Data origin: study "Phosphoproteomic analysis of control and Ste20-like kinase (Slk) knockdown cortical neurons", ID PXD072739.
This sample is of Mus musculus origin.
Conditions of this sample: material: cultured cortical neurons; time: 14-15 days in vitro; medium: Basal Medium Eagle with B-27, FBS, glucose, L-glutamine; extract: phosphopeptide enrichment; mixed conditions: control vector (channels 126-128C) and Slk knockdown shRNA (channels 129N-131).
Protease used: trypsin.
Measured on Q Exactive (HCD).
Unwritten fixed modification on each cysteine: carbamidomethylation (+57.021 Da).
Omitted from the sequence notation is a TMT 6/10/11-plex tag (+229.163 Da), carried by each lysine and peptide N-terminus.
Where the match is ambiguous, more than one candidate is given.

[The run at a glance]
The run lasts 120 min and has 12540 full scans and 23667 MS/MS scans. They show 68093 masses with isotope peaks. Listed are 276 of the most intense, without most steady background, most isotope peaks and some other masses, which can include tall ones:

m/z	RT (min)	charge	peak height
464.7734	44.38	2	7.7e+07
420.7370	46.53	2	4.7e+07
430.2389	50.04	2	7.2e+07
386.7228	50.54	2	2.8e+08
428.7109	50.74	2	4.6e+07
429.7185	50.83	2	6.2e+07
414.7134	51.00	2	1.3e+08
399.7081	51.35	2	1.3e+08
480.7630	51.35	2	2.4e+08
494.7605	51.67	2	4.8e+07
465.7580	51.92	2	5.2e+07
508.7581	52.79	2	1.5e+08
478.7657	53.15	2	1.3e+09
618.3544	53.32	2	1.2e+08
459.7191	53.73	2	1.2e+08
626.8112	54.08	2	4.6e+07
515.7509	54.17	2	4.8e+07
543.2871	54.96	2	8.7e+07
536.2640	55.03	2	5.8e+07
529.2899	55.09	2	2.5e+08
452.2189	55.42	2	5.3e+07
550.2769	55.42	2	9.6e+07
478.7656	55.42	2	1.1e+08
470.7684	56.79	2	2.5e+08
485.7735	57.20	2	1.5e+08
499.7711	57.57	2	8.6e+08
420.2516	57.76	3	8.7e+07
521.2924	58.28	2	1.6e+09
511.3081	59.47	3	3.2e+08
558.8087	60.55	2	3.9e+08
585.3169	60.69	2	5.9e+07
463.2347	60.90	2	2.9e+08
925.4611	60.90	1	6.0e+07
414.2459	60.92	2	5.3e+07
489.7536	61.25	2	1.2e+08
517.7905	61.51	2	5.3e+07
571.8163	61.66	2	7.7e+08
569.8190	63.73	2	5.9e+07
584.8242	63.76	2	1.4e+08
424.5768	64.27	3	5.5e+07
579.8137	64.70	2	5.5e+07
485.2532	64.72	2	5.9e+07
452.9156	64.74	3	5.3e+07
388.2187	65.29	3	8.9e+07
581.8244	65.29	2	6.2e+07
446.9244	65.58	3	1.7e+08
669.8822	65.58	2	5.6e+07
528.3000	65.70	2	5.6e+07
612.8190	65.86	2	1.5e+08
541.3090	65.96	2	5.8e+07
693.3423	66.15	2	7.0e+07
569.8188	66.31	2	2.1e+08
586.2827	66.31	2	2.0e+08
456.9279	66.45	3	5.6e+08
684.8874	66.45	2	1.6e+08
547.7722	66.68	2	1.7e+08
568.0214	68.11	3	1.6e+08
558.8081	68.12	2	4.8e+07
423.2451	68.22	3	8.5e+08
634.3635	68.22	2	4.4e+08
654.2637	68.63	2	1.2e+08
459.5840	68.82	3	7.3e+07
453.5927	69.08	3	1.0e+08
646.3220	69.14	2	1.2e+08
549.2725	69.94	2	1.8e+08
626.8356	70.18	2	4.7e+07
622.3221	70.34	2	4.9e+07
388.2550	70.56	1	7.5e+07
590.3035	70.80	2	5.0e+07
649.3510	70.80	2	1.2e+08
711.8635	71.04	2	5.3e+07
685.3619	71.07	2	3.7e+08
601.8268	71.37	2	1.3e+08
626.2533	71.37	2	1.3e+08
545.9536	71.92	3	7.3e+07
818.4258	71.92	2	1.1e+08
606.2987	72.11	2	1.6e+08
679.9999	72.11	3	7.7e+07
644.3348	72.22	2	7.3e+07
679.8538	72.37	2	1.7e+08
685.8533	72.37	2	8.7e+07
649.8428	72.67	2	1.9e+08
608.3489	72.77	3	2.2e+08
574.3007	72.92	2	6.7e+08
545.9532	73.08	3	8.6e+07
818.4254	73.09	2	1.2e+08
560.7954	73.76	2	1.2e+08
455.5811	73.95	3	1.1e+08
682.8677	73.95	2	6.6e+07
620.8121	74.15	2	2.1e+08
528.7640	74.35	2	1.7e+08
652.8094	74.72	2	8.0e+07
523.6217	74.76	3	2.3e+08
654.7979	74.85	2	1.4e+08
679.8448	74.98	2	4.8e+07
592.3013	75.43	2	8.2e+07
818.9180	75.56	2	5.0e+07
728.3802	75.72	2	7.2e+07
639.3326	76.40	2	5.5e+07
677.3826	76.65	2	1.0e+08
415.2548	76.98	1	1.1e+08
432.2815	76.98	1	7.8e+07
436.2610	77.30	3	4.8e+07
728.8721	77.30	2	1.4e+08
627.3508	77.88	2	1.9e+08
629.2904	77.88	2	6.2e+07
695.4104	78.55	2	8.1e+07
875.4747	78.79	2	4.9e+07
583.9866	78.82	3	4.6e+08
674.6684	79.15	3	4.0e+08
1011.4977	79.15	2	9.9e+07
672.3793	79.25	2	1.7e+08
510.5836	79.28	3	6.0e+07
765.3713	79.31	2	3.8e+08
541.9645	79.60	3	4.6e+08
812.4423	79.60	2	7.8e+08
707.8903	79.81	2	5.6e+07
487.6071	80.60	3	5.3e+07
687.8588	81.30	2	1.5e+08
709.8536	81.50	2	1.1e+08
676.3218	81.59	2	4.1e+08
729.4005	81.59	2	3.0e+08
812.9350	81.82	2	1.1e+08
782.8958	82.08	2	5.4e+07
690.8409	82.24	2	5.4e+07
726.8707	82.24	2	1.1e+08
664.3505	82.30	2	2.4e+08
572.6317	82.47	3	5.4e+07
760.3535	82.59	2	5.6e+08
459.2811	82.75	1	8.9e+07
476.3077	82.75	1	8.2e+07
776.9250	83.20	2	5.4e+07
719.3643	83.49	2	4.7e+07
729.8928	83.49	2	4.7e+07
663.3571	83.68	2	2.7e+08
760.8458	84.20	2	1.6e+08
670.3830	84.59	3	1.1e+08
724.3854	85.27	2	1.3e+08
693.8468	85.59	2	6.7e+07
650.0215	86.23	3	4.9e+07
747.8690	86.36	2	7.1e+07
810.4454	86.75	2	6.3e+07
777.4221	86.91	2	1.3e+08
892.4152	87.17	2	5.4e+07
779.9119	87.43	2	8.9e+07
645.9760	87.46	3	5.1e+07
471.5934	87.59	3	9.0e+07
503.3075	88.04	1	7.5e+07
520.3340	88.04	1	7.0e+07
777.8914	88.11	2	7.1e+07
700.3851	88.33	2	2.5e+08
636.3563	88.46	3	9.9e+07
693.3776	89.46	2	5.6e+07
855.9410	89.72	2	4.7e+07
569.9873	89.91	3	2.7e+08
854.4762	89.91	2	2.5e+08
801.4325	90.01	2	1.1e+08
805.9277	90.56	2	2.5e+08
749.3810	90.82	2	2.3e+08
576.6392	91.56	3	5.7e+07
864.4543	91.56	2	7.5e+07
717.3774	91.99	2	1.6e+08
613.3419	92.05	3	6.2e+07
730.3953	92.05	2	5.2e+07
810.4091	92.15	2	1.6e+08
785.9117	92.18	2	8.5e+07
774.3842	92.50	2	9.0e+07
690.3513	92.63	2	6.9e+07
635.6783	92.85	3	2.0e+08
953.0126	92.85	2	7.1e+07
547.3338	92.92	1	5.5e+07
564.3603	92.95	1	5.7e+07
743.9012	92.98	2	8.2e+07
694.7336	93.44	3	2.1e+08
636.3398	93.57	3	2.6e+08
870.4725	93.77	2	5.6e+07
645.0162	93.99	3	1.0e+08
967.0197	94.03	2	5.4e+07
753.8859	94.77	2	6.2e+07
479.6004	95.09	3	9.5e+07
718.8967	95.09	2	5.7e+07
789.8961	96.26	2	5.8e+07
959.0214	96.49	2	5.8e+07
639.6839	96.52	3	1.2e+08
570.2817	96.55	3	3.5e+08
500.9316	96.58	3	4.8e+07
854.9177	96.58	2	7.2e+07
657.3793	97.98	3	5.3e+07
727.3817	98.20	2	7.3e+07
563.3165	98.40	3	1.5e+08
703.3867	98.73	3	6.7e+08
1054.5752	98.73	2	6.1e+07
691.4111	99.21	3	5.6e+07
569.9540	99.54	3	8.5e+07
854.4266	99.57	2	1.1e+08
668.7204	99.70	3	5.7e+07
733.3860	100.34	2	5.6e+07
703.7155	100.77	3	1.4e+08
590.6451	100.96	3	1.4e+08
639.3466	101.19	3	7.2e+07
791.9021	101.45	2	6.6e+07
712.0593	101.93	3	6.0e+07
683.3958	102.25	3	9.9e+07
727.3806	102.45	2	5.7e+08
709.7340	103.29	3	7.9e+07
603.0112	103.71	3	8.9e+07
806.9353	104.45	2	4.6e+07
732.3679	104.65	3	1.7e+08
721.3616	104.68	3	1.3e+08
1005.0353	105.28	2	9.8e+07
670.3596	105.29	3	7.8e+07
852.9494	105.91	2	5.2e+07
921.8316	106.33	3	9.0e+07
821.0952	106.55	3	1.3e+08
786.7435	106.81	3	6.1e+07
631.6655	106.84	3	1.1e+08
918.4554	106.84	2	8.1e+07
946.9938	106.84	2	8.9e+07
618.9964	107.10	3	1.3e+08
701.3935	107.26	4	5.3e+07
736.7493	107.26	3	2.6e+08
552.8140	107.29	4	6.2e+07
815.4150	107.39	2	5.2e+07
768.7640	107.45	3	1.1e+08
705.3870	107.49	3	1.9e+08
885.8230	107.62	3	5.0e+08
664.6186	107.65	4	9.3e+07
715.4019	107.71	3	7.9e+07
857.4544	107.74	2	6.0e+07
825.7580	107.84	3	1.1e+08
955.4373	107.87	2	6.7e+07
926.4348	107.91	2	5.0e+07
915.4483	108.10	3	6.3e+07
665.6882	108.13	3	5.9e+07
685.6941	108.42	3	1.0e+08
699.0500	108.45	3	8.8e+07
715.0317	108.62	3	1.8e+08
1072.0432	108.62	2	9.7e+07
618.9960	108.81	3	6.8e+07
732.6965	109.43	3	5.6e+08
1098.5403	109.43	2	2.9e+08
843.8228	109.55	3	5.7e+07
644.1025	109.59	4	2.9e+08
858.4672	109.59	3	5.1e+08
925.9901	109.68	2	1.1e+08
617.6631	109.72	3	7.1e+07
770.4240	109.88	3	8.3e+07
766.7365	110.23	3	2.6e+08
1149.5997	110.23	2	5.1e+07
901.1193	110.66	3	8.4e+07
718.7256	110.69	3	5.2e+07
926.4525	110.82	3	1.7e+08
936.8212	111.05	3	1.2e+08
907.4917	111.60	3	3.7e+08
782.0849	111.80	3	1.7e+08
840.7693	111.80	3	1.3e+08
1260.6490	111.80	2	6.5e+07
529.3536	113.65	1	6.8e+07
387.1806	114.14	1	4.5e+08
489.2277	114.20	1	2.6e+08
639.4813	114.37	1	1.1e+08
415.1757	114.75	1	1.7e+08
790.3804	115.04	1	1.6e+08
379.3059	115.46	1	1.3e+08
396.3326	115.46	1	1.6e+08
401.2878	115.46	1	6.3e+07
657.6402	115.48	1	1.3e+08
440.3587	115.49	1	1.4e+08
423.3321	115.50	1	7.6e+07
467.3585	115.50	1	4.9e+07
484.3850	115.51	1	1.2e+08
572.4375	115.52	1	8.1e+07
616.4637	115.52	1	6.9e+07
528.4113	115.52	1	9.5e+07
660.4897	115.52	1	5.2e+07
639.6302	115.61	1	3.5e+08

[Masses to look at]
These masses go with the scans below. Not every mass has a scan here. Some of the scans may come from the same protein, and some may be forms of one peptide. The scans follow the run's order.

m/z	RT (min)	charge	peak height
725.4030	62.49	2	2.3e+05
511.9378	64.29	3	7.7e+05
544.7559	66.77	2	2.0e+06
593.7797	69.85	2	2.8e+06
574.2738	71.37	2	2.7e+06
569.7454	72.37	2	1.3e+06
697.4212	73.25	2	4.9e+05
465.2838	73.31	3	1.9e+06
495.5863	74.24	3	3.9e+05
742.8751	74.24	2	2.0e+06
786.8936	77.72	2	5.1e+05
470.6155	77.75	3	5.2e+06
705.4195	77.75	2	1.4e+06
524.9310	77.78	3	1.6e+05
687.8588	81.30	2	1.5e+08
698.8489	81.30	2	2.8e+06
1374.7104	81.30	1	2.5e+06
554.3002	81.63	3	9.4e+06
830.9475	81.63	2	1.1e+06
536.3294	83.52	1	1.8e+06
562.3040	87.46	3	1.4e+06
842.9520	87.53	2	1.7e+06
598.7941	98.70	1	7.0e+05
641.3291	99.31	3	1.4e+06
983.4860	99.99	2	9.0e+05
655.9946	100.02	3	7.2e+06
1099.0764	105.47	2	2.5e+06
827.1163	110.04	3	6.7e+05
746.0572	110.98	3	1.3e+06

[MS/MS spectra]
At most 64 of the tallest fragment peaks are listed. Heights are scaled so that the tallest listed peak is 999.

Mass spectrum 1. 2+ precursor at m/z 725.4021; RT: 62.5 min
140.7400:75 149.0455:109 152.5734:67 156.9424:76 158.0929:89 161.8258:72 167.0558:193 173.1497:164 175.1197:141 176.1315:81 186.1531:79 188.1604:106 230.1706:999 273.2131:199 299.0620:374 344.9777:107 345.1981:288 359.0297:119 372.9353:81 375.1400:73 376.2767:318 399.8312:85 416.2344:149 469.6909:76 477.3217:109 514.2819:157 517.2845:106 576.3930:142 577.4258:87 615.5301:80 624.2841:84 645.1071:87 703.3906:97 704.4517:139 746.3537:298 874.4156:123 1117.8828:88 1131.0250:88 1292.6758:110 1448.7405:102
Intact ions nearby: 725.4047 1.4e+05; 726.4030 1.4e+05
Sequence: DATNDQVTK, firm, 99%
From: Isocitrate dehydrogenase [NADP] cytoplasmic (Idh1, O88844)
Annotation:
* 230.17 = tag ion
* 345.20 = b1+
* 376.28 = y1+
* 416.23 = b2+
* 477.32 = y2+
* 517.28 = b3+
* 576.39 = y3+
* 704.45 = y4+
* 746.35 = b5+
* 874.42 = b6+

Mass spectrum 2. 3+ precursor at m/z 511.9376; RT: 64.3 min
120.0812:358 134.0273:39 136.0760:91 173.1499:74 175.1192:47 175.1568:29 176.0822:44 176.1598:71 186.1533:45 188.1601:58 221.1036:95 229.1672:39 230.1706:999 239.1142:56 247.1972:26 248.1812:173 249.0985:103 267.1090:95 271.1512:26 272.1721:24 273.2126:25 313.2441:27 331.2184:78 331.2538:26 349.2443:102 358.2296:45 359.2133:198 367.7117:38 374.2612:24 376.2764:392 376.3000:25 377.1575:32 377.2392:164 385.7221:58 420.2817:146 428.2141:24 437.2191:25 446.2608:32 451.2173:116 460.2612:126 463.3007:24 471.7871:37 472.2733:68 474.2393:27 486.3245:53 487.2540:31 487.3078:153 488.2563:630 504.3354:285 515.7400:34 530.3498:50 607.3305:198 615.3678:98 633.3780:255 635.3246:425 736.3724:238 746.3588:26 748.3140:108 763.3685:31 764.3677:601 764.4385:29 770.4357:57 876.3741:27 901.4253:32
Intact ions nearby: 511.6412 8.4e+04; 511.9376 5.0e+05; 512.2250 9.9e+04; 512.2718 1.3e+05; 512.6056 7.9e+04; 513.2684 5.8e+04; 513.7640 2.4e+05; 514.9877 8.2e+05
Sequence: EEFTT(+79.97)LQK, good, 85%; else anything else, speculative, 15%
From: Pleckstrin homology domain-containing family A member 8 (Plekha8, Q80W71)
Annotation:
* 120.08 = imm F
* 230.17 = tag ion
* 331.22 = a1+
* 359.21 = b1+
* 376.28 = y1+
* 460.26 = a2+
* 486.32 = y2-H2O+
* 487.31 = y2-NH3+
* 488.26 = b2+
* 504.34 = y2+
* 607.33 = a3+
* 635.32 = b3+
* 736.37 = b4+

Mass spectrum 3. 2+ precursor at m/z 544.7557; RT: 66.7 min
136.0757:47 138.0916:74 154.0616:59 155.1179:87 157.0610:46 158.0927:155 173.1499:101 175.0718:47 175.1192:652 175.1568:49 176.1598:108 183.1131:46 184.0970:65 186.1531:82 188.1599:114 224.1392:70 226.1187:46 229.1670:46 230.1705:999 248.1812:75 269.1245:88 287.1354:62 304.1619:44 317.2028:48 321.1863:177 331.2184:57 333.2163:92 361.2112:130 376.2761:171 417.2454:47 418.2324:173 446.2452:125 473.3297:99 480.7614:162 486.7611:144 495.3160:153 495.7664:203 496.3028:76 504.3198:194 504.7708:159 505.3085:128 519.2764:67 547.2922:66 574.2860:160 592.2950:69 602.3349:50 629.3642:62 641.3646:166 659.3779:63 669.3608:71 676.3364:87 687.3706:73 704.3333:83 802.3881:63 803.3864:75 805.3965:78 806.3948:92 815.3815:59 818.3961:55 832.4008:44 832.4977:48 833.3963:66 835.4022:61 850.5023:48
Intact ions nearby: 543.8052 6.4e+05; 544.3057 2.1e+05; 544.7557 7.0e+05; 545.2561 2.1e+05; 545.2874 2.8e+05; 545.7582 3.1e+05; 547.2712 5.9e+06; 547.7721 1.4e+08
Sequence: MGS(+79.97)SIER, tentative, 60%; else MGSS(+79.97)LER, speculative, 25%; else MGS(+79.97)SLER, speculative, 10%
From: Heterogeneous nuclear ribonucleoprotein M (Hnrnpm, Q9D0E1)
Annotation under the best match:
* 158.09 = y1-NH3+
* 175.12 = y1+
* 230.17 = tag ion
* 287.14 = y2-NH3+
* 304.16 = y2+
* 333.22 = a1+
* 361.21 = b1+
* 417.25 = y3+
* 418.23 = b2+
* 495.77 = precursor-H3PO4++
* 574.29 = b4-H3PO4+
* 687.37 = b5-H3PO4+

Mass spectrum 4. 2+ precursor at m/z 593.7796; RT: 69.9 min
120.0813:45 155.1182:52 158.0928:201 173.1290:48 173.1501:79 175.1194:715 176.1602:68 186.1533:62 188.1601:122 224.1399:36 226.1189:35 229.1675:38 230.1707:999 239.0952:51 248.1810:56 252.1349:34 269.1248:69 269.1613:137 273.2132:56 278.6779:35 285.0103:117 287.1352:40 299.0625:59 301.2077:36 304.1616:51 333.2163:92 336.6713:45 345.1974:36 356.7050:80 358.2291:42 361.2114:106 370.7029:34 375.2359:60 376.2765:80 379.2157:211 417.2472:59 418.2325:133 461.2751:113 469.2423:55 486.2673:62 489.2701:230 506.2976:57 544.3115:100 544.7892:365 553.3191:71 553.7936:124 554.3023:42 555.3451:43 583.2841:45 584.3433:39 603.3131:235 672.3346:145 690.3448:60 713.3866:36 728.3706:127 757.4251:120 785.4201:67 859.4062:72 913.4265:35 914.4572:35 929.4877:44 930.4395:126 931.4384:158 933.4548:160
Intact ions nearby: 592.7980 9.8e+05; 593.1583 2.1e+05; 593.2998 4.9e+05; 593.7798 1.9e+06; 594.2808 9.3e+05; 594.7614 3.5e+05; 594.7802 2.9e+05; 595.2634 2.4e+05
Sequence: MGANS(+79.97)LER, firm, 99%
From: Heterogeneous nuclear ribonucleoprotein M (Hnrnpm, Q9D0E1)
Annotation:
* 158.09 = y1-NH3+
* 175.12 = y1+
* 230.17 = tag ion
* 287.14 = y2-NH3+
* 304.16 = y2+
* 333.22 = a1+
* 361.21 = b1+
* 417.25 = y3+
* 418.23 = b2+
* 461.28 = a3+
* 486.27 = y4-H3PO4+
* 489.27 = b3+
* 544.79 = precursor-H3PO4++
* 603.31 = b4+
* 672.33 = b5-H3PO4+
* 728.37 = y7-H3PO4+
* 785.42 = b6-H3PO4+
* 914.46 = b7-H3PO4+

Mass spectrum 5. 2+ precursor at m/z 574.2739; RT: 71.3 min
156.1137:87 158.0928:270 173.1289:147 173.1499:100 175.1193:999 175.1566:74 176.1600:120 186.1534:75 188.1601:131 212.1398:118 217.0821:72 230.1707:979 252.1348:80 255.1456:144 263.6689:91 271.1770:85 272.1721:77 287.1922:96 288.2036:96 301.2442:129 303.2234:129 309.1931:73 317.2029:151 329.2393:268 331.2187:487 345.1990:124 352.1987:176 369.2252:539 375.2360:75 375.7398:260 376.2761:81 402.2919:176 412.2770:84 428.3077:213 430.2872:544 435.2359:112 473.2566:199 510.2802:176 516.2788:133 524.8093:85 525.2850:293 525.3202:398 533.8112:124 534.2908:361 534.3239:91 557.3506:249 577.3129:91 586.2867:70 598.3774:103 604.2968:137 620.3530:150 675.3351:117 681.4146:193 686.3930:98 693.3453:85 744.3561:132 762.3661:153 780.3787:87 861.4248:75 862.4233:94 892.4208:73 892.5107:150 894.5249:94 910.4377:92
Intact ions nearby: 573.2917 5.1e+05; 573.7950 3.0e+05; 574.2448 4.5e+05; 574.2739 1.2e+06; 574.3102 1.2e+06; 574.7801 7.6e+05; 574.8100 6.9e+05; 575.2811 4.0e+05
Sequence: SSS(+79.97)MASLR, fair, 75%; else SS(+79.97)SMASLR, speculative, 20%
The peaks do not settle the modification site.
From: ubiquitinyl hydrolase 1 (Usp31, E9Q6Y8)
Annotation under the best match:
* 158.09 = y1-NH3+
* 175.12 = y1+
* 230.17 = tag ion
* 271.18 = y2-NH3+
* 288.20 = y2+
* 317.20 = b1+
* 375.24 = y3+
* 473.26 = b3-H3PO4+
* 525.29 = precursor-H3PO4++
* 577.31 = y5+
* 604.30 = b4-H3PO4+
* 675.34 = b5-H3PO4+
* 762.37 = b6-H3PO4+

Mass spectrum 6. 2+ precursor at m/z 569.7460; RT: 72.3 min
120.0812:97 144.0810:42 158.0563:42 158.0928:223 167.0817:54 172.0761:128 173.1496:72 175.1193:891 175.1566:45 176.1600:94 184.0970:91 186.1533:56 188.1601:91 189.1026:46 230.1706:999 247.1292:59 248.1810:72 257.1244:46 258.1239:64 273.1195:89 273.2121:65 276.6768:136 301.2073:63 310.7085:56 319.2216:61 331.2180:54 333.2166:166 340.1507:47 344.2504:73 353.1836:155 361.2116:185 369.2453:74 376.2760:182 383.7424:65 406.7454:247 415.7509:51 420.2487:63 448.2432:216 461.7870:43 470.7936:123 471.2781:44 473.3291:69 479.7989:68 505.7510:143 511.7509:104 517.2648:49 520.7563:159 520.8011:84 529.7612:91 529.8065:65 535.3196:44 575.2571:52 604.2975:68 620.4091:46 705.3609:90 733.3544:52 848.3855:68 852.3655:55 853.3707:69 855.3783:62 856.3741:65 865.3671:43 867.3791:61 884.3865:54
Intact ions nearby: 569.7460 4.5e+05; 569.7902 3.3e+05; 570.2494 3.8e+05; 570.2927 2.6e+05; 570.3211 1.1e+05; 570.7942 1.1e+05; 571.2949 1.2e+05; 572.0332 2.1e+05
Sequence: MSS(+79.97)SFDR, fair, 65%; else MSSS(+79.97)FDR, speculative, 25%
The peaks do not settle the modification site.
From: Myelin expression factor 2 (Myef2, Q8C854)
Annotation under the best match:
* 120.08 = imm F
* 158.09 = y1-NH3+
* 175.12 = y1+
* 230.17 = tag ion
* 273.12 = y2-NH3+
* 333.22 = a1+
* 361.21 = b1+
* 420.25 = a2+
* 448.24 = b2+
* 517.26 = b3-H3PO4+
* 520.76 = precursor-H3PO4++
* 604.30 = b4-H3PO4+

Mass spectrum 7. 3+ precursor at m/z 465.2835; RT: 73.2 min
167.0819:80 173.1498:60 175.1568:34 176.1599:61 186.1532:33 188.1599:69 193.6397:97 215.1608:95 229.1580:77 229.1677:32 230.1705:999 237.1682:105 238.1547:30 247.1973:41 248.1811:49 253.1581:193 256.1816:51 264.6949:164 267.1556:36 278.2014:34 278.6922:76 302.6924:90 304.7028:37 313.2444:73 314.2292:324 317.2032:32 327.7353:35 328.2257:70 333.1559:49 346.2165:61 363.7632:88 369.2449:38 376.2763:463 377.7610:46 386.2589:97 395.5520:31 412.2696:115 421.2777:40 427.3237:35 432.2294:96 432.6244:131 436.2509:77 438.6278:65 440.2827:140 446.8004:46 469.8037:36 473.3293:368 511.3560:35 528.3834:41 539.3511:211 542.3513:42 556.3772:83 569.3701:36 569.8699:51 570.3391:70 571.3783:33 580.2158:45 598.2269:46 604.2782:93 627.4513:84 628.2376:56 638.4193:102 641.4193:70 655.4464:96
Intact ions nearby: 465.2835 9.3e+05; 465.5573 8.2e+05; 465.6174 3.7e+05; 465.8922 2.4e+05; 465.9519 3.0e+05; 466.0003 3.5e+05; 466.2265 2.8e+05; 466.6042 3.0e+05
Sequence: RAVVVS(+79.97)PK, firm, 99%
From: Cyclin-K (Ccnk, O88874)
Annotation:
* 193.64 = b1++
* 229.16 = b2++
* 230.17 = tag ion
* 237.17 = y2++
* 278.69 = b3++
* 328.23 = b4++
* 369.24 = b5-NH3++
* 376.28 = y1+
* 377.76 = b5++
* 412.27 = b6-H3PO4++
* 432.62 = precursor-H3PO4+++
* 440.28 = b2-NH3+
* 473.33 = y2+
* 528.38 = a3+
* 539.35 = b3-NH3+
* 542.35 = y3-H3PO4+
* 556.38 = b3+
* 627.45 = a4+
* 638.42 = b4-NH3+
* 641.42 = y4-H3PO4+
* 655.45 = b4+

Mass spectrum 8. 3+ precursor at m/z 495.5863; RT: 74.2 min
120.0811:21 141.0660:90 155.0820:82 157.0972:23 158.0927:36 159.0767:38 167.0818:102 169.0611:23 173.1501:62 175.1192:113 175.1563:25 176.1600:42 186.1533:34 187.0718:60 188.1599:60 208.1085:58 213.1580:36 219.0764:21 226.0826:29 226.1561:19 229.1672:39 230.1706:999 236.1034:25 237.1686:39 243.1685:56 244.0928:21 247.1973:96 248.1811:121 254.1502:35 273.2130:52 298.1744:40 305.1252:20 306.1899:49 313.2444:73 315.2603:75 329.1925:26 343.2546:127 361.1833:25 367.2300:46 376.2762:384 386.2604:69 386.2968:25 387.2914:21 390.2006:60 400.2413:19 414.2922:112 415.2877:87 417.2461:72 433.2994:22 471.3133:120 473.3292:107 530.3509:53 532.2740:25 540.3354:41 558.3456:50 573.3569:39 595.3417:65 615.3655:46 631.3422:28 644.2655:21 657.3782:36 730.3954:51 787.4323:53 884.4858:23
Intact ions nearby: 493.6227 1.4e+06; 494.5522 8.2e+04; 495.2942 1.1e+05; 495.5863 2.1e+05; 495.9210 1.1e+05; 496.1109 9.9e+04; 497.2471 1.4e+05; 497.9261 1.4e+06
Sequence: LAGSGDDS(+79.97)PK, firm, 99%
From: Phostensin (Ppp1r18, Q8BQ30)
Annotation:
* 230.17 = tag ion
* 237.17 = y2++
* 315.26 = a1+
* 329.19 = y4-H3PO4++
* 343.25 = b1+
* 376.28 = y1+
* 386.30 = a2+
* 414.29 = b2+
* 471.31 = b3+
* 473.33 = y2+
* 530.35 = a4+
* 540.34 = b4-H2O+
* 558.35 = b4+
* 615.37 = b5+
* 657.38 = y4-H3PO4+
* 730.40 = b6+

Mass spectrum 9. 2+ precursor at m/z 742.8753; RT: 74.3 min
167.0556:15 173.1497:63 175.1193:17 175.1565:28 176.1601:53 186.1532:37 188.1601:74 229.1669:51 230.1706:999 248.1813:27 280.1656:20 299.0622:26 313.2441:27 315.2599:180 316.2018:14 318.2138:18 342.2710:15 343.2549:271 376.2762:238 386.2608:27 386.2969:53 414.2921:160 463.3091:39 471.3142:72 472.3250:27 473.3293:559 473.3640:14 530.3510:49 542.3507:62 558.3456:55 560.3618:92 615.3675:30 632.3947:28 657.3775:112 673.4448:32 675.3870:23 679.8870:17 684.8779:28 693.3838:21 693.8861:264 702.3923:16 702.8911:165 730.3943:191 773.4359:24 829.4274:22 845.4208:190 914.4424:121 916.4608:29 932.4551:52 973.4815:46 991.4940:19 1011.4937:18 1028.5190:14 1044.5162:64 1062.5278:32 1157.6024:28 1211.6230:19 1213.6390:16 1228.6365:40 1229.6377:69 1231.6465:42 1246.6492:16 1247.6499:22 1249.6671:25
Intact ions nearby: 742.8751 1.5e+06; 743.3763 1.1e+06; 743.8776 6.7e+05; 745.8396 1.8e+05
Same neutral mass as scan 8, in a different charge state and at about the same time. Shared peaks include scan 8's b1+, b2+, b3+, b4+, b5+, b6+, y1+ and y2+.
Sequence: LAGSGDDS(+79.97)PK, firm, 99%
From: Phostensin (Ppp1r18, Q8BQ30)
Annotation:
* 230.17 = tag ion
* 315.26 = a1+
* 343.25 = b1+
* 376.28 = y1+
* 386.30 = a2+
* 414.29 = b2+
* 471.31 = b3+
* 473.33 = y2+
* 530.35 = a4+
* 542.35 = y3-H3PO4+
* 558.35 = b4+
* 615.37 = b5+
* 657.38 = y4-H3PO4+
* 693.89 = precursor-H3PO4++
* 730.39 = b6+
* 829.43 = y6-H3PO4+
* 845.42 = b7+
* 914.44 = b8-H3PO4+
* 916.46 = y7-H3PO4+
* 973.48 = y8-H3PO4+
* 1011.49 = b9-H3PO4+
* 1044.52 = y9-H3PO4+

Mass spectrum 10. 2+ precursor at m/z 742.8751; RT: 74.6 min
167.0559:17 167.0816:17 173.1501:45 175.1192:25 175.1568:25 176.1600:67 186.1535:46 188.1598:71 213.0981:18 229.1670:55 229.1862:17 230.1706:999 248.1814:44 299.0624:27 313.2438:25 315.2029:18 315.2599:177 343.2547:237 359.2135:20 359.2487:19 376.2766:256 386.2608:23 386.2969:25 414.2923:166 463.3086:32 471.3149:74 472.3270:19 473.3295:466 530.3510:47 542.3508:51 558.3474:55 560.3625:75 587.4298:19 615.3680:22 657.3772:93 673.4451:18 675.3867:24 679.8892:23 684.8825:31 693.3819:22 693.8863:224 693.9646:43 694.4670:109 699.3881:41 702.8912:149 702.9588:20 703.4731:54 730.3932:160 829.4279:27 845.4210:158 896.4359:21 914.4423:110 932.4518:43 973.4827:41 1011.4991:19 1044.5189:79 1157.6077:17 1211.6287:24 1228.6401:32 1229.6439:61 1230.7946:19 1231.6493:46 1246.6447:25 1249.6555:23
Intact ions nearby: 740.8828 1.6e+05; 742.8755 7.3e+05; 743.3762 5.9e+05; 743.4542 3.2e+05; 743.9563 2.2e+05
The same precursor as scan 9 and at about the same time. The peaks in common include scan 9's b2+, b3+, b4+, b5+, b6+, b7+, y1+ and y2+.
Sequence: LAGSGDDS(+79.97)PK, firm, 99%
From: Phostensin (Ppp1r18, Q8BQ30)
Annotation:
* 230.17 = tag ion
* 315.26 = a1+
* 343.25 = b1+
* 359.25 = y1-NH3+
* 376.28 = y1+
* 386.30 = a2+
* 414.29 = b2+
* 471.31 = b3+
* 473.33 = y2+
* 530.35 = a4+
* 542.35 = y3-H3PO4+
* 558.35 = b4+
* 615.37 = b5+
* 657.38 = y4-H3PO4+
* 693.89 = precursor-H3PO4++
* 730.39 = b6+
* 829.43 = y6-H3PO4+
* 845.42 = b7+
* 914.44 = b8-H3PO4+
* 973.48 = y8-H3PO4+
* 1011.50 = b9-H3PO4+
* 1044.52 = y9-H3PO4+

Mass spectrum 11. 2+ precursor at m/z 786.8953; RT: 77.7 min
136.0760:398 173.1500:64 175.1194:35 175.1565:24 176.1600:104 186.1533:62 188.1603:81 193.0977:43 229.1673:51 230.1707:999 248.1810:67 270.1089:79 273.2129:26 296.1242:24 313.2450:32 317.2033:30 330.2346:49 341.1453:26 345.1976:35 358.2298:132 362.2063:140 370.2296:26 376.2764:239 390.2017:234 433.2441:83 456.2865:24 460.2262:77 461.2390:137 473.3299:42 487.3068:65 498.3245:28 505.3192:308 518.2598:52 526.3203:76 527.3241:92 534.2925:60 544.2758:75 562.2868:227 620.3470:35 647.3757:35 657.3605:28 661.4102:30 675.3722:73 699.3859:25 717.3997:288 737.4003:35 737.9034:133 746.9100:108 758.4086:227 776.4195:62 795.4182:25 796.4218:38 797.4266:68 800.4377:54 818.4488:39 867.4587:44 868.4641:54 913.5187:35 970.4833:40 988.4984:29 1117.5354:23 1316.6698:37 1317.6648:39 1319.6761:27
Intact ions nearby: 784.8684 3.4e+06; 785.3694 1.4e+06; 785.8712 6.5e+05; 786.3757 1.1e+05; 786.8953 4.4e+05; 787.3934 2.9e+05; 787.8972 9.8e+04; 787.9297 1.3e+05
Sequence: CATIT(+79.97)PDEK, firm, 99%
From: Isocitrate dehydrogenase [NADP] cytoplasmic (Idh1, O88844)
Annotation:
* 230.17 = tag ion
* 362.21 = a1+
* 376.28 = y1+
* 390.20 = b1+
* 433.24 = a2+
* 461.24 = b2+
* 487.31 = y2-H2O+
* 505.32 = y2+
* 534.29 = a3+
* 544.28 = b3-H2O+
* 562.29 = b3+
* 620.35 = y3+
* 647.38 = a4+
* 657.36 = b4-H2O+
* 675.37 = b4+
* 699.39 = y4-H2O+
* 717.40 = y4+
* 737.90 = precursor-H3PO4++
* 758.41 = b5-H3PO4+
* 800.44 = y5-H3PO4+
* 913.52 = y6-H3PO4+
* 970.48 = b7-H3PO4+

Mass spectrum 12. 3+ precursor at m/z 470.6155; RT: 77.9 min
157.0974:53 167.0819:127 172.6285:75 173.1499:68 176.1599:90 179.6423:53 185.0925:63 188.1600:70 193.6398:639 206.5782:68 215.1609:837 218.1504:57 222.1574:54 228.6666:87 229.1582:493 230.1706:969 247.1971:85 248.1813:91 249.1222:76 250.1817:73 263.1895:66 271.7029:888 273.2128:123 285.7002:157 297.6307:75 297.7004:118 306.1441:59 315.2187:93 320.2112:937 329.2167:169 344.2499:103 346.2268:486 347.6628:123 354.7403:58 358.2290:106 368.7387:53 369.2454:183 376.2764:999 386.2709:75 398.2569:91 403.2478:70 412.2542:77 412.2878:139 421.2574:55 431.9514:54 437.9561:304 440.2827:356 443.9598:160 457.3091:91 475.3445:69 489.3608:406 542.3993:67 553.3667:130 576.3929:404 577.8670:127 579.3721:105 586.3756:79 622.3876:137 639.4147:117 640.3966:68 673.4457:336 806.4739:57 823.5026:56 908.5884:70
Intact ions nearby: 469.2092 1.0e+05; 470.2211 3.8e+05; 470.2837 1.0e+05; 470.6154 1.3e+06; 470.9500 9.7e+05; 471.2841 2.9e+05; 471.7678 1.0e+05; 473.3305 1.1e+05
Sequence: RAIS(+79.97)PSIK, firm, 99%
From: Integrator complex subunit 1 (Ints1, Q6P4S8)
Annotation:
* 157.10 = int. PS-CO
* 167.08 = int. PS-H2O
* 185.09 = int. PS
* 193.64 = b1++
* 229.16 = b2++
* 230.17 = tag ion
* 285.70 = b3++
* 320.21 = b4-H3PO4++
* 368.74 = b5-H3PO4++
* 376.28 = y1+
* 386.27 = b1+
* 412.25 = b6-H3PO4++
* 437.96 = precursor-H3PO4+++
* 440.28 = b2-NH3+
* 457.31 = b2+
* 489.36 = y2+
* 542.40 = a3+
* 553.37 = b3-NH3+
* 576.39 = y3+
* 639.41 = b4-H3PO4+
* 673.45 = y4+
* 823.50 = b6-H3PO4+

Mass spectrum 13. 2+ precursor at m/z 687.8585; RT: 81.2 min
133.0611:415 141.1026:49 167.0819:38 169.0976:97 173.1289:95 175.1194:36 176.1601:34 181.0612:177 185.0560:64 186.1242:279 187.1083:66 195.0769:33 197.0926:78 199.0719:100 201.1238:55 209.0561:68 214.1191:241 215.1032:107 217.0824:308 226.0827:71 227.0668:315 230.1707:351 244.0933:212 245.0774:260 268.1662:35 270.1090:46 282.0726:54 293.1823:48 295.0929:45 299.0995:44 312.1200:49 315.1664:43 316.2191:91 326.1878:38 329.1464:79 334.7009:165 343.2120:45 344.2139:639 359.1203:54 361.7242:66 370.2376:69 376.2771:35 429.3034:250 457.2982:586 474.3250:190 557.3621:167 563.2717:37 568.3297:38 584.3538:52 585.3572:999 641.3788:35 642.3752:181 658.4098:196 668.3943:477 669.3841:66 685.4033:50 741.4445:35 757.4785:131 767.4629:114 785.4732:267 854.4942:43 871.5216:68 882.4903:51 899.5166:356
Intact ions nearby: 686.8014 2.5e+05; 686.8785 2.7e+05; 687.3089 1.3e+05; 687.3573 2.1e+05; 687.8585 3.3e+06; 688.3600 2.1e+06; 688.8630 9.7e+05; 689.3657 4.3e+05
Sequence: NLQTVNVDEN, firm, 99%
From: Large ribosomal subunit protein eL31 (Rpl31, P62900)
Annotation:
* 133.06 = y1+
* 173.13 = int. TV-CO
* 186.12 = int. VN-CO
* 187.11 = int. VD-CO
* 201.12 = int. TV
* 214.12 = int. VN
* 215.10 = int. VD
* 230.17 = tag ion
* 244.09 = y2-H2O+
* 245.08 = y2-NH3+
* 315.17 = int. TVN
* 316.22 = a1+
* 329.15 = int. NVD
* 344.21 = b1+
* 359.12 = y3-H2O+
* 429.30 = a2+
* 457.30 = b2+
* 557.36 = a3+
* 568.33 = b3-NH3+
* 585.36 = b3+
* 668.39 = b4-H2O+
* 669.38 = b4-NH3+
* 757.48 = a5+
* 767.46 = b5-H2O+
* 785.47 = b5+
* 871.52 = a6+
* 882.49 = b6-NH3+
* 899.52 = b6+

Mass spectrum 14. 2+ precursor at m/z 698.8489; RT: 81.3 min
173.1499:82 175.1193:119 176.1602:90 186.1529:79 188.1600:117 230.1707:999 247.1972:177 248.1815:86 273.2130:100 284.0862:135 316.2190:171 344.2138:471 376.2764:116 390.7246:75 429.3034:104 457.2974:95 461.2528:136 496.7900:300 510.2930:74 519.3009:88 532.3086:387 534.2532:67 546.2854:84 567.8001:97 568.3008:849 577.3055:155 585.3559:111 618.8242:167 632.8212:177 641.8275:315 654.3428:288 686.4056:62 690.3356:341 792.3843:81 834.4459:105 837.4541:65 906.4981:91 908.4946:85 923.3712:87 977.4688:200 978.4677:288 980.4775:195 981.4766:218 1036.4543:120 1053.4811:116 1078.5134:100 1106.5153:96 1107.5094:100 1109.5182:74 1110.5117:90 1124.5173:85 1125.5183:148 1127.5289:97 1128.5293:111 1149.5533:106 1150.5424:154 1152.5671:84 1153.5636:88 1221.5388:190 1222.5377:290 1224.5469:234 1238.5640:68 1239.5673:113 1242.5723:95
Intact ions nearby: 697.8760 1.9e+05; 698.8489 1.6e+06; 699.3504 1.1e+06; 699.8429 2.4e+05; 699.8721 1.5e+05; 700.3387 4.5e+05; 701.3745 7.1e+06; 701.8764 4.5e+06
Relative to scan 13, the neutral mass is about 21.98 Da heavier. Shared peaks include scan 13's b1+, b2+ and b3+.
Sequence: NLQTVNVDEN plus a sodium ion in place of a proton (+21.982 Da), site not determined, tentative, 50%; else anything else, tentative, 50%
From: Large ribosomal subunit protein eL31 (Rpl31, P62900), if the peptide is right
Annotation:
* 230.17 = tag ion
* 284.09 = y2+
* 316.22 = a1+
* 344.21 = b1+
* 429.30 = a2+
* 457.30 = b2+
* 585.36 = b3+
* 686.41 = b4+
* 690.34 = precursor-NH3++
* 923.37 = y8-NH3+
* 1036.45 = y9-NH3+
* 1053.48 = y9+

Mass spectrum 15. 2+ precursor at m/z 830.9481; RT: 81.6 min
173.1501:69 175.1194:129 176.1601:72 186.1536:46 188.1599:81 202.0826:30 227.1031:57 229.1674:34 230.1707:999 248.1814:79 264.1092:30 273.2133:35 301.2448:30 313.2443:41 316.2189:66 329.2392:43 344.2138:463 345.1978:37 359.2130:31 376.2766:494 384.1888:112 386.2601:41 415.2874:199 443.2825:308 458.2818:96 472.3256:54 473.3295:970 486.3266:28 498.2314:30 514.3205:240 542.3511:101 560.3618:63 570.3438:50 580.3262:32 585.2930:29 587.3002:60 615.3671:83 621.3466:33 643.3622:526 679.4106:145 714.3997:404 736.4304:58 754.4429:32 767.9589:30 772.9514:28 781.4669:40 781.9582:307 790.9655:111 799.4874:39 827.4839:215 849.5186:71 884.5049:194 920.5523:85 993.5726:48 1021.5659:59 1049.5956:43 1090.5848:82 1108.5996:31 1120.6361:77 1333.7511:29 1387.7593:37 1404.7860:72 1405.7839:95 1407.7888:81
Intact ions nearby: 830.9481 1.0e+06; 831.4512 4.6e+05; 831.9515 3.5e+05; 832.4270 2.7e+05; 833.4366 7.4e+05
Sequence: NVAEALGHS(+79.97)PK, firm, 99%
From: Interferon regulatory factor 2-binding protein 1 (Irf2bp1, Q8R3Y8)
Annotation:
* 230.17 = tag ion
* 316.22 = a1+
* 344.21 = b1+
* 376.28 = y1+
* 415.29 = a2+
* 443.28 = b2+
* 473.33 = y2+
* 486.33 = a3+
* 514.32 = b3+
* 542.35 = y3-H3PO4+
* 615.37 = a4+
* 643.36 = b4+
* 679.41 = y4-H3PO4+
* 714.40 = b5+
* 736.43 = y5-H3PO4+
* 781.96 = precursor-H3PO4++
* 799.49 = a6+
* 827.48 = b6+
* 849.52 = y6-H3PO4+
* 884.50 = b7+
* 920.55 = y7-H3PO4+
* 993.57 = a8+
* 1021.57 = b8+
* 1049.60 = y8-H3PO4+
* 1090.58 = b9-H3PO4+
* 1120.64 = y9-H3PO4+

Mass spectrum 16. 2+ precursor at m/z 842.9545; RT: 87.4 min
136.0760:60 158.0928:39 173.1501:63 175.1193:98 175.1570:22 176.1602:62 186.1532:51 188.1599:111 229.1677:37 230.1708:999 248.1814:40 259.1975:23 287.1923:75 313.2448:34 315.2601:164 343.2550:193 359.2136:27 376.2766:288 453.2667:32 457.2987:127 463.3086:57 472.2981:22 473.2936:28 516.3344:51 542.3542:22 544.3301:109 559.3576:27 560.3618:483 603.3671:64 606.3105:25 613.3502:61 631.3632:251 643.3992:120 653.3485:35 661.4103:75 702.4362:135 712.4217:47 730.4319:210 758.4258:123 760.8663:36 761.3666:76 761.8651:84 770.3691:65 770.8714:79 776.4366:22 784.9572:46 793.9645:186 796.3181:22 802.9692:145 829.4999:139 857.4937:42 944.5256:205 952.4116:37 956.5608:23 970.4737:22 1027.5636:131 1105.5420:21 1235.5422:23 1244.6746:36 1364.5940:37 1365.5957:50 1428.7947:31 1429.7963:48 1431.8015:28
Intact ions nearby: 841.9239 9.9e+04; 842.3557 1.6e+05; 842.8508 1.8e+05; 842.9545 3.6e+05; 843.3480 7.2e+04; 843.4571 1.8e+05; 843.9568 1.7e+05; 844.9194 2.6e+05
Sequence: LNSSVVDT(+79.97)PSK, firm, 99%
From: ubiquitinyl hydrolase 1 (Usp31, E9Q6Y8)
Annotation:
* 230.17 = tag ion
* 315.26 = a1+
* 343.26 = b1+
* 376.28 = y1+
* 457.30 = b2+
* 463.31 = y2+
* 516.33 = a3+
* 542.35 = y3-H2O+
* 544.33 = b3+
* 560.36 = y3+
* 603.37 = a4+
* 613.35 = b4-H2O+
* 631.36 = b4+
* 643.40 = y4-H3PO4+
* 702.44 = a5+
* 712.42 = b5-H2O+
* 730.43 = b5+
* 758.43 = y5-H3PO4+
* 793.96 = precursor-H3PO4++
* 829.50 = b6+
* 857.49 = y6-H3PO4+
* 944.53 = b7+
* 956.56 = y7-H3PO4+
* 1027.56 = b8-H3PO4+
* 1244.67 = y10-H3PO4+

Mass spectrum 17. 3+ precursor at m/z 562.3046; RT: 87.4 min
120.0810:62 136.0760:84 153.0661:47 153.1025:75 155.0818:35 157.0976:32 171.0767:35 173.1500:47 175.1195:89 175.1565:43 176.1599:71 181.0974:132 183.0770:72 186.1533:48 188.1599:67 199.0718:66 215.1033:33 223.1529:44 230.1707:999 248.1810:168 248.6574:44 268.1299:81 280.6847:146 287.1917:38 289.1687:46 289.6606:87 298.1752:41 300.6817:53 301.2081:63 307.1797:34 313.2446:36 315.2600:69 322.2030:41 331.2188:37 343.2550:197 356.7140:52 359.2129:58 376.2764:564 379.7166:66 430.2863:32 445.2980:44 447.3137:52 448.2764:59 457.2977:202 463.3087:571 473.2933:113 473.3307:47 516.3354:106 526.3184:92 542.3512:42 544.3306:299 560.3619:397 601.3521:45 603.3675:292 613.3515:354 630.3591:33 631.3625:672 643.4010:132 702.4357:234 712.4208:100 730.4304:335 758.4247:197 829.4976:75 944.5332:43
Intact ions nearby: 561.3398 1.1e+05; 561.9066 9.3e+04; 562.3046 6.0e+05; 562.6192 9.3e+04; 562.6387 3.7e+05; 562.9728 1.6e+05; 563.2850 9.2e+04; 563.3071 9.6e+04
The same neutral mass as scan 16, at another charge and at about the same time. Shared peaks include that scan's b3+, b4+, b5+, b6+, b7+, y1+, y2+ and y3+.
Sequence: LNSSVVDT(+79.97)PSK, firm, 99%
From: ubiquitinyl hydrolase 1 (Usp31, E9Q6Y8)
Annotation:
* 215.10 = int. VD
* 223.15 = y2-H2O++
* 230.17 = tag ion
* 280.68 = y3++
* 315.26 = a1+
* 322.20 = y4-H3PO4++
* 343.26 = b1+
* 376.28 = y1+
* 379.72 = y5-H3PO4++
* 445.30 = y2-H2O+
* 457.30 = b2+
* 463.31 = y2+
* 516.34 = a3+
* 526.32 = b3-H2O+
* 542.35 = y3-H2O+
* 544.33 = b3+
* 560.36 = y3+
* 603.37 = a4+
* 613.35 = b4-H2O+
* 631.36 = b4+
* 643.40 = y4-H3PO4+
* 702.44 = a5+
* 712.42 = b5-H2O+
* 730.43 = b5+
* 758.42 = y5-H3PO4+
* 829.50 = b6+
* 944.53 = b7+

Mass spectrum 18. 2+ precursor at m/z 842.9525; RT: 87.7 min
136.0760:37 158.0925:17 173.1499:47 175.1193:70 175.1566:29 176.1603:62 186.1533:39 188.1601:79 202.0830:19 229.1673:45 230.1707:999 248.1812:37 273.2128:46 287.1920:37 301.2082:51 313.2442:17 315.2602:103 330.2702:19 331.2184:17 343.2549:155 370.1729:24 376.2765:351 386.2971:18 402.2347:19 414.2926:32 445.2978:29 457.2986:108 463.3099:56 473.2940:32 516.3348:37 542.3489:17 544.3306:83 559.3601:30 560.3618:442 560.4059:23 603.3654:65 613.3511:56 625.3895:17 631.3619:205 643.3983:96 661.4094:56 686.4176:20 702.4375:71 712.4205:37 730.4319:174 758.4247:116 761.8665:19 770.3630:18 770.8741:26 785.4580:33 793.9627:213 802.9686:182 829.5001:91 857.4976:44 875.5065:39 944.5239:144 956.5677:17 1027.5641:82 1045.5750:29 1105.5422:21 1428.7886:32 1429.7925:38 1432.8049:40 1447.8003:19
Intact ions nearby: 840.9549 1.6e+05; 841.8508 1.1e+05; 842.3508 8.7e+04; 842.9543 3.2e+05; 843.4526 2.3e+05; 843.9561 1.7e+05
Same neutral mass as scan 17, at another charge and at about the same time. The peaks in common include that scan's b3+, b4+, b5+, b6+, b7+, y1+, y2+ and y3+.
Sequence: LNSSVVDT(+79.97)PSK, firm, 99%
From: ubiquitinyl hydrolase 1 (Usp31, E9Q6Y8)
Annotation:
* 202.08 = int. NS
* 230.17 = tag ion
* 315.26 = a1+
* 343.25 = b1+
* 376.28 = y1+
* 445.30 = y2-H2O+
* 457.30 = b2+
* 463.31 = y2+
* 516.33 = a3+
* 542.35 = y3-H2O+
* 544.33 = b3+
* 560.36 = y3+
* 603.37 = a4+
* 613.35 = b4-H2O+
* 631.36 = b4+
* 643.40 = y4-H3PO4+
* 702.44 = a5+
* 712.42 = b5-H2O+
* 730.43 = b5+
* 758.42 = y5-H3PO4+
* 793.96 = precursor-H3PO4++
* 829.50 = b6+
* 857.50 = y6-H3PO4+
* 944.52 = b7+
* 956.57 = y7-H3PO4+
* 1027.56 = b8-H3PO4+

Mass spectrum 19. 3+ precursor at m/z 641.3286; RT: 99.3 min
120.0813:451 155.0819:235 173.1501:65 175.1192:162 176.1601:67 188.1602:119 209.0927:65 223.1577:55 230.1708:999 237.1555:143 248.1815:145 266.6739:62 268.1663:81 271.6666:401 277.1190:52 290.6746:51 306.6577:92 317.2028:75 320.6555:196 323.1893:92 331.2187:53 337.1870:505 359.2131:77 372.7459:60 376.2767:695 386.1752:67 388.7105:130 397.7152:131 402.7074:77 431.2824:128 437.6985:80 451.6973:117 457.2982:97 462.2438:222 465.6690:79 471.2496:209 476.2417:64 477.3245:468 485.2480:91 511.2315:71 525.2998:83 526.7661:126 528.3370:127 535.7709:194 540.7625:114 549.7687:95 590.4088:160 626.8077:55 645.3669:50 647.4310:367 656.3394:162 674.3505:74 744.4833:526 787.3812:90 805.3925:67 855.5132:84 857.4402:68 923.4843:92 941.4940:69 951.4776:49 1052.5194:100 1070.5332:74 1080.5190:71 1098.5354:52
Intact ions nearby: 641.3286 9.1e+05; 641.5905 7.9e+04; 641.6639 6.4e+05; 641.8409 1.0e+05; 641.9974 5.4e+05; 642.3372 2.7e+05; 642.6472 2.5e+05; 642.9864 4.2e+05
Sequence: SRS(+79.97)MMFEPGLTK, firm, 99%
From: Death-associated protein kinase 1 (Dapk1, Q80YE7)
Annotation:
* 120.08 = imm F
* 155.08 = int. PG
* 230.17 = tag ion
* 237.16 = b2++
* 268.17 = int. PGL
* 271.67 = b3-H3PO4++
* 277.12 = int. FE
* 317.20 = b1+
* 320.66 = b3++
* 337.19 = b4-H3PO4++
* 372.75 = y5++
* 376.28 = y1+
* 386.18 = b4++
* 402.71 = b5-H3PO4++
* 451.70 = b5++
* 476.24 = b6-H3PO4++
* 477.32 = y2+
* 540.76 = b7-H3PO4++
* 590.41 = y3+
* 647.43 = y4+
* 744.48 = y5+
* 855.51 = y6-H2O+
* 951.48 = b6-H3PO4+
* 1080.52 = b7-H3PO4+

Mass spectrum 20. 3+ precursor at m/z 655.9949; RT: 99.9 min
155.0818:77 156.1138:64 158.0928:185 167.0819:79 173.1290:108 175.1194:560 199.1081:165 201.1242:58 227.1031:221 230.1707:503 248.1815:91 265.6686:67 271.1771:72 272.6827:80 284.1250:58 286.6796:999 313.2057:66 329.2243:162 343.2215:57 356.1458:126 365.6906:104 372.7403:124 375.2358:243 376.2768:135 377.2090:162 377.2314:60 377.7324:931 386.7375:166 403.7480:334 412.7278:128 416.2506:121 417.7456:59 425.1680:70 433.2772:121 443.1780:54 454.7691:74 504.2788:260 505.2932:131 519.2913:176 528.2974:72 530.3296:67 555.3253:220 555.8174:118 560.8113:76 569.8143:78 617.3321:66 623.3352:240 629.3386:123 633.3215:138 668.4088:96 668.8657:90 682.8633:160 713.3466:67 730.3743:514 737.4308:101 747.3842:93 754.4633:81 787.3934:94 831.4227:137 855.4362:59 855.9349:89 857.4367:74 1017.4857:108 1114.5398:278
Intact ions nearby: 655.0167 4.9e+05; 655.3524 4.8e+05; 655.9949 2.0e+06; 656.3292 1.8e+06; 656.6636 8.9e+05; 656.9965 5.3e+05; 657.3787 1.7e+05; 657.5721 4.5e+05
Sequence: WRLS(+79.97)PGETPEESLR, firm, 99%
From: Phostensin (Ppp1r18, Q8BQ30)
Annotation:
* 155.08 = int. PG
* 158.09 = y1-NH3+
* 173.13 = int. SL-CO
* 175.12 = y1+
* 199.11 = int. TP
* 201.12 = int. SL
* 227.10 = int. PE
* 230.17 = tag ion
* 271.18 = y2-NH3+
* 284.13 = int. PGE
* 286.68 = b2++
* 343.22 = b3++
* 356.15 = int. PEE
* 365.69 = y6++
* 375.24 = y3+
* 377.73 = b4-H3PO4++
* 416.25 = b1+
* 443.18 = int. PEES
* 454.77 = b6-H3PO4++
* 504.28 = y4+
* 519.29 = b7-H3PO4++
* 555.33 = b2-NH3+
* 569.81 = b8-H3PO4++
* 623.34 = precursor-H3PO4+++
* 633.32 = y5+
* 668.41 = b3-NH3+
* 682.86 = b10-H3PO4++
* 713.35 = y6-NH3+
* 730.37 = y6+
* 747.38 = b11-H3PO4++
* 754.46 = b4-H3PO4+
* 831.42 = y7+
* 1017.49 = y9+
* 1114.54 = y10+

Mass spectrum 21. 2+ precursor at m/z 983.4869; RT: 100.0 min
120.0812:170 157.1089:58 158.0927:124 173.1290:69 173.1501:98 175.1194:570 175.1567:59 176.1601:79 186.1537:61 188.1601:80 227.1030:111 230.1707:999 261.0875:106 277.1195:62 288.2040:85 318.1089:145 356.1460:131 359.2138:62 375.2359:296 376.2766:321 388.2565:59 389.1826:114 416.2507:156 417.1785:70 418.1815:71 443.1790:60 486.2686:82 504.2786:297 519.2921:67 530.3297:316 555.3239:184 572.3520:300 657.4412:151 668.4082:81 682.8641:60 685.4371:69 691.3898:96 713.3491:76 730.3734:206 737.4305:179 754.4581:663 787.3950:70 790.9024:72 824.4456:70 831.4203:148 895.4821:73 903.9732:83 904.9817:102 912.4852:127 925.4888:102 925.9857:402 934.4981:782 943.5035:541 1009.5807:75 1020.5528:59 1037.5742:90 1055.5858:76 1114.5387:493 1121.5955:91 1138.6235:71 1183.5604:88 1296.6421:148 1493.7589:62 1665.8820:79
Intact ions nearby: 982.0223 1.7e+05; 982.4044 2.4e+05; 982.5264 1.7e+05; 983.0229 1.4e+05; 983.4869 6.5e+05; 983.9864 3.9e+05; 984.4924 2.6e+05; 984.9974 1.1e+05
The same neutral mass as scan 20, at another charge and at about the same time. Recurring here: scan 20's b1+, y1+, y3+, y4+, y6+, y7+ and y10+.
Sequence: WRLS(+79.97)PGETPEESLR, firm, 99%
From: Phostensin (Ppp1r18, Q8BQ30)
Annotation:
* 157.11 = y1-H2O+
* 158.09 = y1-NH3+
* 175.12 = y1+
* 227.10 = int. PE
* 230.17 = tag ion
* 288.20 = y2+
* 356.15 = int. PEE
* 375.24 = y3+
* 388.26 = a1+
* 416.25 = b1+
* 443.18 = int. PEES
* 486.27 = y4-H2O+
* 504.28 = y4+
* 519.29 = b7-H3PO4++
* 555.32 = b2-NH3+
* 572.35 = b2+
* 657.44 = a3+
* 668.41 = b3-NH3+
* 682.86 = b10-H3PO4++
* 685.44 = b3+
* 713.35 = y6-NH3+
* 730.37 = y6+
* 754.46 = b4-H3PO4+
* 790.90 = b12-H3PO4++
* 831.42 = y7+
* 934.50 = precursor-H3PO4++
* 1037.57 = b7-H3PO4+
* 1114.54 = y10+
* 1138.62 = b8-H3PO4+
* 1183.56 = y11-H3PO4+
* 1296.64 = y12-H3PO4+
* 1493.76 = b11-H3PO4+

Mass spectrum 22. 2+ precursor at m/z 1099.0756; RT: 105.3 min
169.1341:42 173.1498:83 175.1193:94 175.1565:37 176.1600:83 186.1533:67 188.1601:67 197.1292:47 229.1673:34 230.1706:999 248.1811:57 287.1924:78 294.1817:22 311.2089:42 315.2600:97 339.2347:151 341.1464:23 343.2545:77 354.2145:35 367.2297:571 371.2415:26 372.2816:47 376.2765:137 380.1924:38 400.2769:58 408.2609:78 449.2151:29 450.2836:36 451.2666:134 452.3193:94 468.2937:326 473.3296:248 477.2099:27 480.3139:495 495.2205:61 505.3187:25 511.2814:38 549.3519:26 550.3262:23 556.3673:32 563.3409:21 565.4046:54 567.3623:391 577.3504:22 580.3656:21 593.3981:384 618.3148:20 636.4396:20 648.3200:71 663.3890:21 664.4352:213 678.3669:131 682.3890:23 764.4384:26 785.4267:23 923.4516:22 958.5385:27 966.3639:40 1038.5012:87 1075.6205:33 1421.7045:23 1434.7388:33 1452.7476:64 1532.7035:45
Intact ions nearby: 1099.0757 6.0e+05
Sequence: HLLAPGPQDIY(+79.97)DVPPVR isolated at M+1, firm, 99%
From: Breast cancer anti-estrogen resistance protein 1 (Bcar1, Q61140)
Annotation:
* 169.13 = int. VP-CO
* 175.12 = y1+
* 197.13 = int. VP
* 230.17 = tag ion
* 294.18 = int. VPP
* 339.23 = a1+
* 341.15 = int. PQD
* 354.21 = y3-NH3+
* 367.23 = b1+
* 371.24 = y3+
* 380.19 = int. PGPQ
* 450.28 = y4-H2O+
* 451.27 = y4-NH3+
* 452.32 = a2+
* 468.29 = y4+
* 480.31 = b2+
* 495.22 = int. PGPQD
* 565.40 = a3+
* 567.36 = y5+
* 593.40 = b3+
* 636.44 = a4+
* 664.44 = b4+
* 682.39 = y6+
* 1038.50 = y8+
* 1532.70 = y13+

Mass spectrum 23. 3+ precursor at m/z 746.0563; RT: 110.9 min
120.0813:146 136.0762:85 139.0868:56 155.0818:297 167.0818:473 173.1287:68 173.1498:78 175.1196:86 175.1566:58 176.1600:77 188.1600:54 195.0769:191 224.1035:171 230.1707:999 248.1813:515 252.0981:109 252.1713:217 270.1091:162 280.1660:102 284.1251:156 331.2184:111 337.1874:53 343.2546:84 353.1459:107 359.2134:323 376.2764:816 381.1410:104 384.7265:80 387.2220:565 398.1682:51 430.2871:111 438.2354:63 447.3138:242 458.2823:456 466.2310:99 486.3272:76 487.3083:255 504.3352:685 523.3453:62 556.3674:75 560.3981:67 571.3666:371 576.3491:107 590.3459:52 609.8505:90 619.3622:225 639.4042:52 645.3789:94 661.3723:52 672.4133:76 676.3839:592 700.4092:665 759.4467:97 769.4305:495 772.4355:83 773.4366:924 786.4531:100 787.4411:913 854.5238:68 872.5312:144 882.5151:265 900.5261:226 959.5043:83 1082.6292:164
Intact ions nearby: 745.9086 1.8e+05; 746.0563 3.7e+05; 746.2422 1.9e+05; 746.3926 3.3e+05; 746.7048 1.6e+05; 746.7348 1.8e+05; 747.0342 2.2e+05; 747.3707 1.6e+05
Sequence: EVLESILS(+79.97)PGEPGDQK, firm, 99%
From: Phostensin (Ppp1r18, Q8BQ30)
Annotation:
* 155.08 = int. PG
* 230.17 = tag ion
* 270.11 = int. PGD
* 284.13 = int. PGE
* 331.22 = a1+
* 359.21 = b1+
* 376.28 = y1+
* 387.22 = y5++
* 398.17 = int. PGDQ
* 430.29 = a2+
* 458.28 = b2+
* 486.33 = y2-H2O+
* 487.31 = y2-NH3+
* 504.34 = y2+
* 571.37 = b3+
* 619.36 = y3+
* 672.41 = a4+
* 676.38 = y4+
* 700.41 = b4+
* 759.45 = a5+
* 769.43 = b5-H2O+
* 773.44 = y5+
* 787.44 = b5+
* 872.53 = a6+
* 882.52 = b6-H2O+
* 900.53 = b6+
* 959.50 = y7+
* 1082.63 = b8-H3PO4+

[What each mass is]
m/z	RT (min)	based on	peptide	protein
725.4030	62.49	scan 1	DATNDQVTK	Idh1
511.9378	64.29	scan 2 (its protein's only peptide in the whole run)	EEFTT(+79.97)LQK	Plekha8 (rests on one peptide)
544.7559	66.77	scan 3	MGS(+79.97)SIER (site uncertain)	Hnrnpm
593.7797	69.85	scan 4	MGANS(+79.97)LER	Hnrnpm
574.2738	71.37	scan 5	SSS(+79.97)MASLR (site uncertain)	Usp31
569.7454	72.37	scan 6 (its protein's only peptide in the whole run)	MSS(+79.97)SFDR (site uncertain)	Myef2 (rests on one peptide)
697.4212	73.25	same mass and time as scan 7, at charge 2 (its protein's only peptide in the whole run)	RAVVVS(+79.97)PK	Ccnk (rests on one peptide)
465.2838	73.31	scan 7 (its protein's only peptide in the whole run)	RAVVVS(+79.97)PK	Ccnk (rests on one peptide)
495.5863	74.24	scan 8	LAGSGDDS(+79.97)PK	Ppp1r18
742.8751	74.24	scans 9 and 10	LAGSGDDS(+79.97)PK	Ppp1r18
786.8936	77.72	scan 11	CATIT(+79.97)PDEK	Idh1
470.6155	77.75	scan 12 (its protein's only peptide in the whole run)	RAIS(+79.97)PSIK	Ints1 (rests on one peptide)
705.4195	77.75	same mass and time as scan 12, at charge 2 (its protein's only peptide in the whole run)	RAIS(+79.97)PSIK	Ints1 (rests on one peptide)
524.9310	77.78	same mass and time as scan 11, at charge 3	CATIT(+79.97)PDEK	Idh1
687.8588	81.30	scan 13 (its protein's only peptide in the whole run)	NLQTVNVDEN	Rpl31 (rests on one peptide)
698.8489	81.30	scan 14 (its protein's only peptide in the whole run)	NLQTVNVDEN + a sodium ion in place of a proton (+21.982 Da) (site open) (uncertain)	Rpl31, if the peptide is right (rests on one peptide)
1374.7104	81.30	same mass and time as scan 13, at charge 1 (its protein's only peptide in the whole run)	NLQTVNVDEN	Rpl31 (rests on one peptide)
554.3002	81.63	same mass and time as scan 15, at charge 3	NVAEALGHS(+79.97)PK	Irf2bp1
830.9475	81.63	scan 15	NVAEALGHS(+79.97)PK	Irf2bp1
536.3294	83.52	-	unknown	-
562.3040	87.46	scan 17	LNSSVVDT(+79.97)PSK	Usp31
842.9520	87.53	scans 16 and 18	LNSSVVDT(+79.97)PSK	Usp31
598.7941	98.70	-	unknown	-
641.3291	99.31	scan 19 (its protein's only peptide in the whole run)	SRS(+79.97)MMFEPGLTK	Dapk1 (rests on one peptide)
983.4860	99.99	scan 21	WRLS(+79.97)PGETPEESLR	Ppp1r18
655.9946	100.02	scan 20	WRLS(+79.97)PGETPEESLR	Ppp1r18
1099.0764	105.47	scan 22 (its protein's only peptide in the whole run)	HLLAPGPQDIY(+79.97)DVPPVR isolated at M+1	Bcar1 (rests on one peptide)
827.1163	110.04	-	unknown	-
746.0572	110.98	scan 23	EVLESILS(+79.97)PGEPGDQK	Ppp1r18

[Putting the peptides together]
- Scans 1 and 11: 2 peptides of Isocitrate dehydrogenase [NADP] cytoplasmic (Idh1, O88844). These scans cover residues 50-58 and 73-81 of its 414 residues.
- Scans 3 and 4: 2 peptides of Heterogeneous nuclear ribonucleoprotein M (Hnrnpm, Q9D0E1). These scans cover residues 449-455 and 570-577 of its 729 residues.
- Scans 5, 16, 17 and 18: 2 peptides of ubiquitinyl hydrolase 1 (Usp31, E9Q6Y8). These scans cover residues 951-961 and 1192-1199 of its 1344 residues.
- Scans 8, 9, 10, 20, 21 and 23: 3 peptides of Phostensin (Ppp1r18, Q8BQ30). These scans cover residues 191-214 and 217-232 of its 594 residues.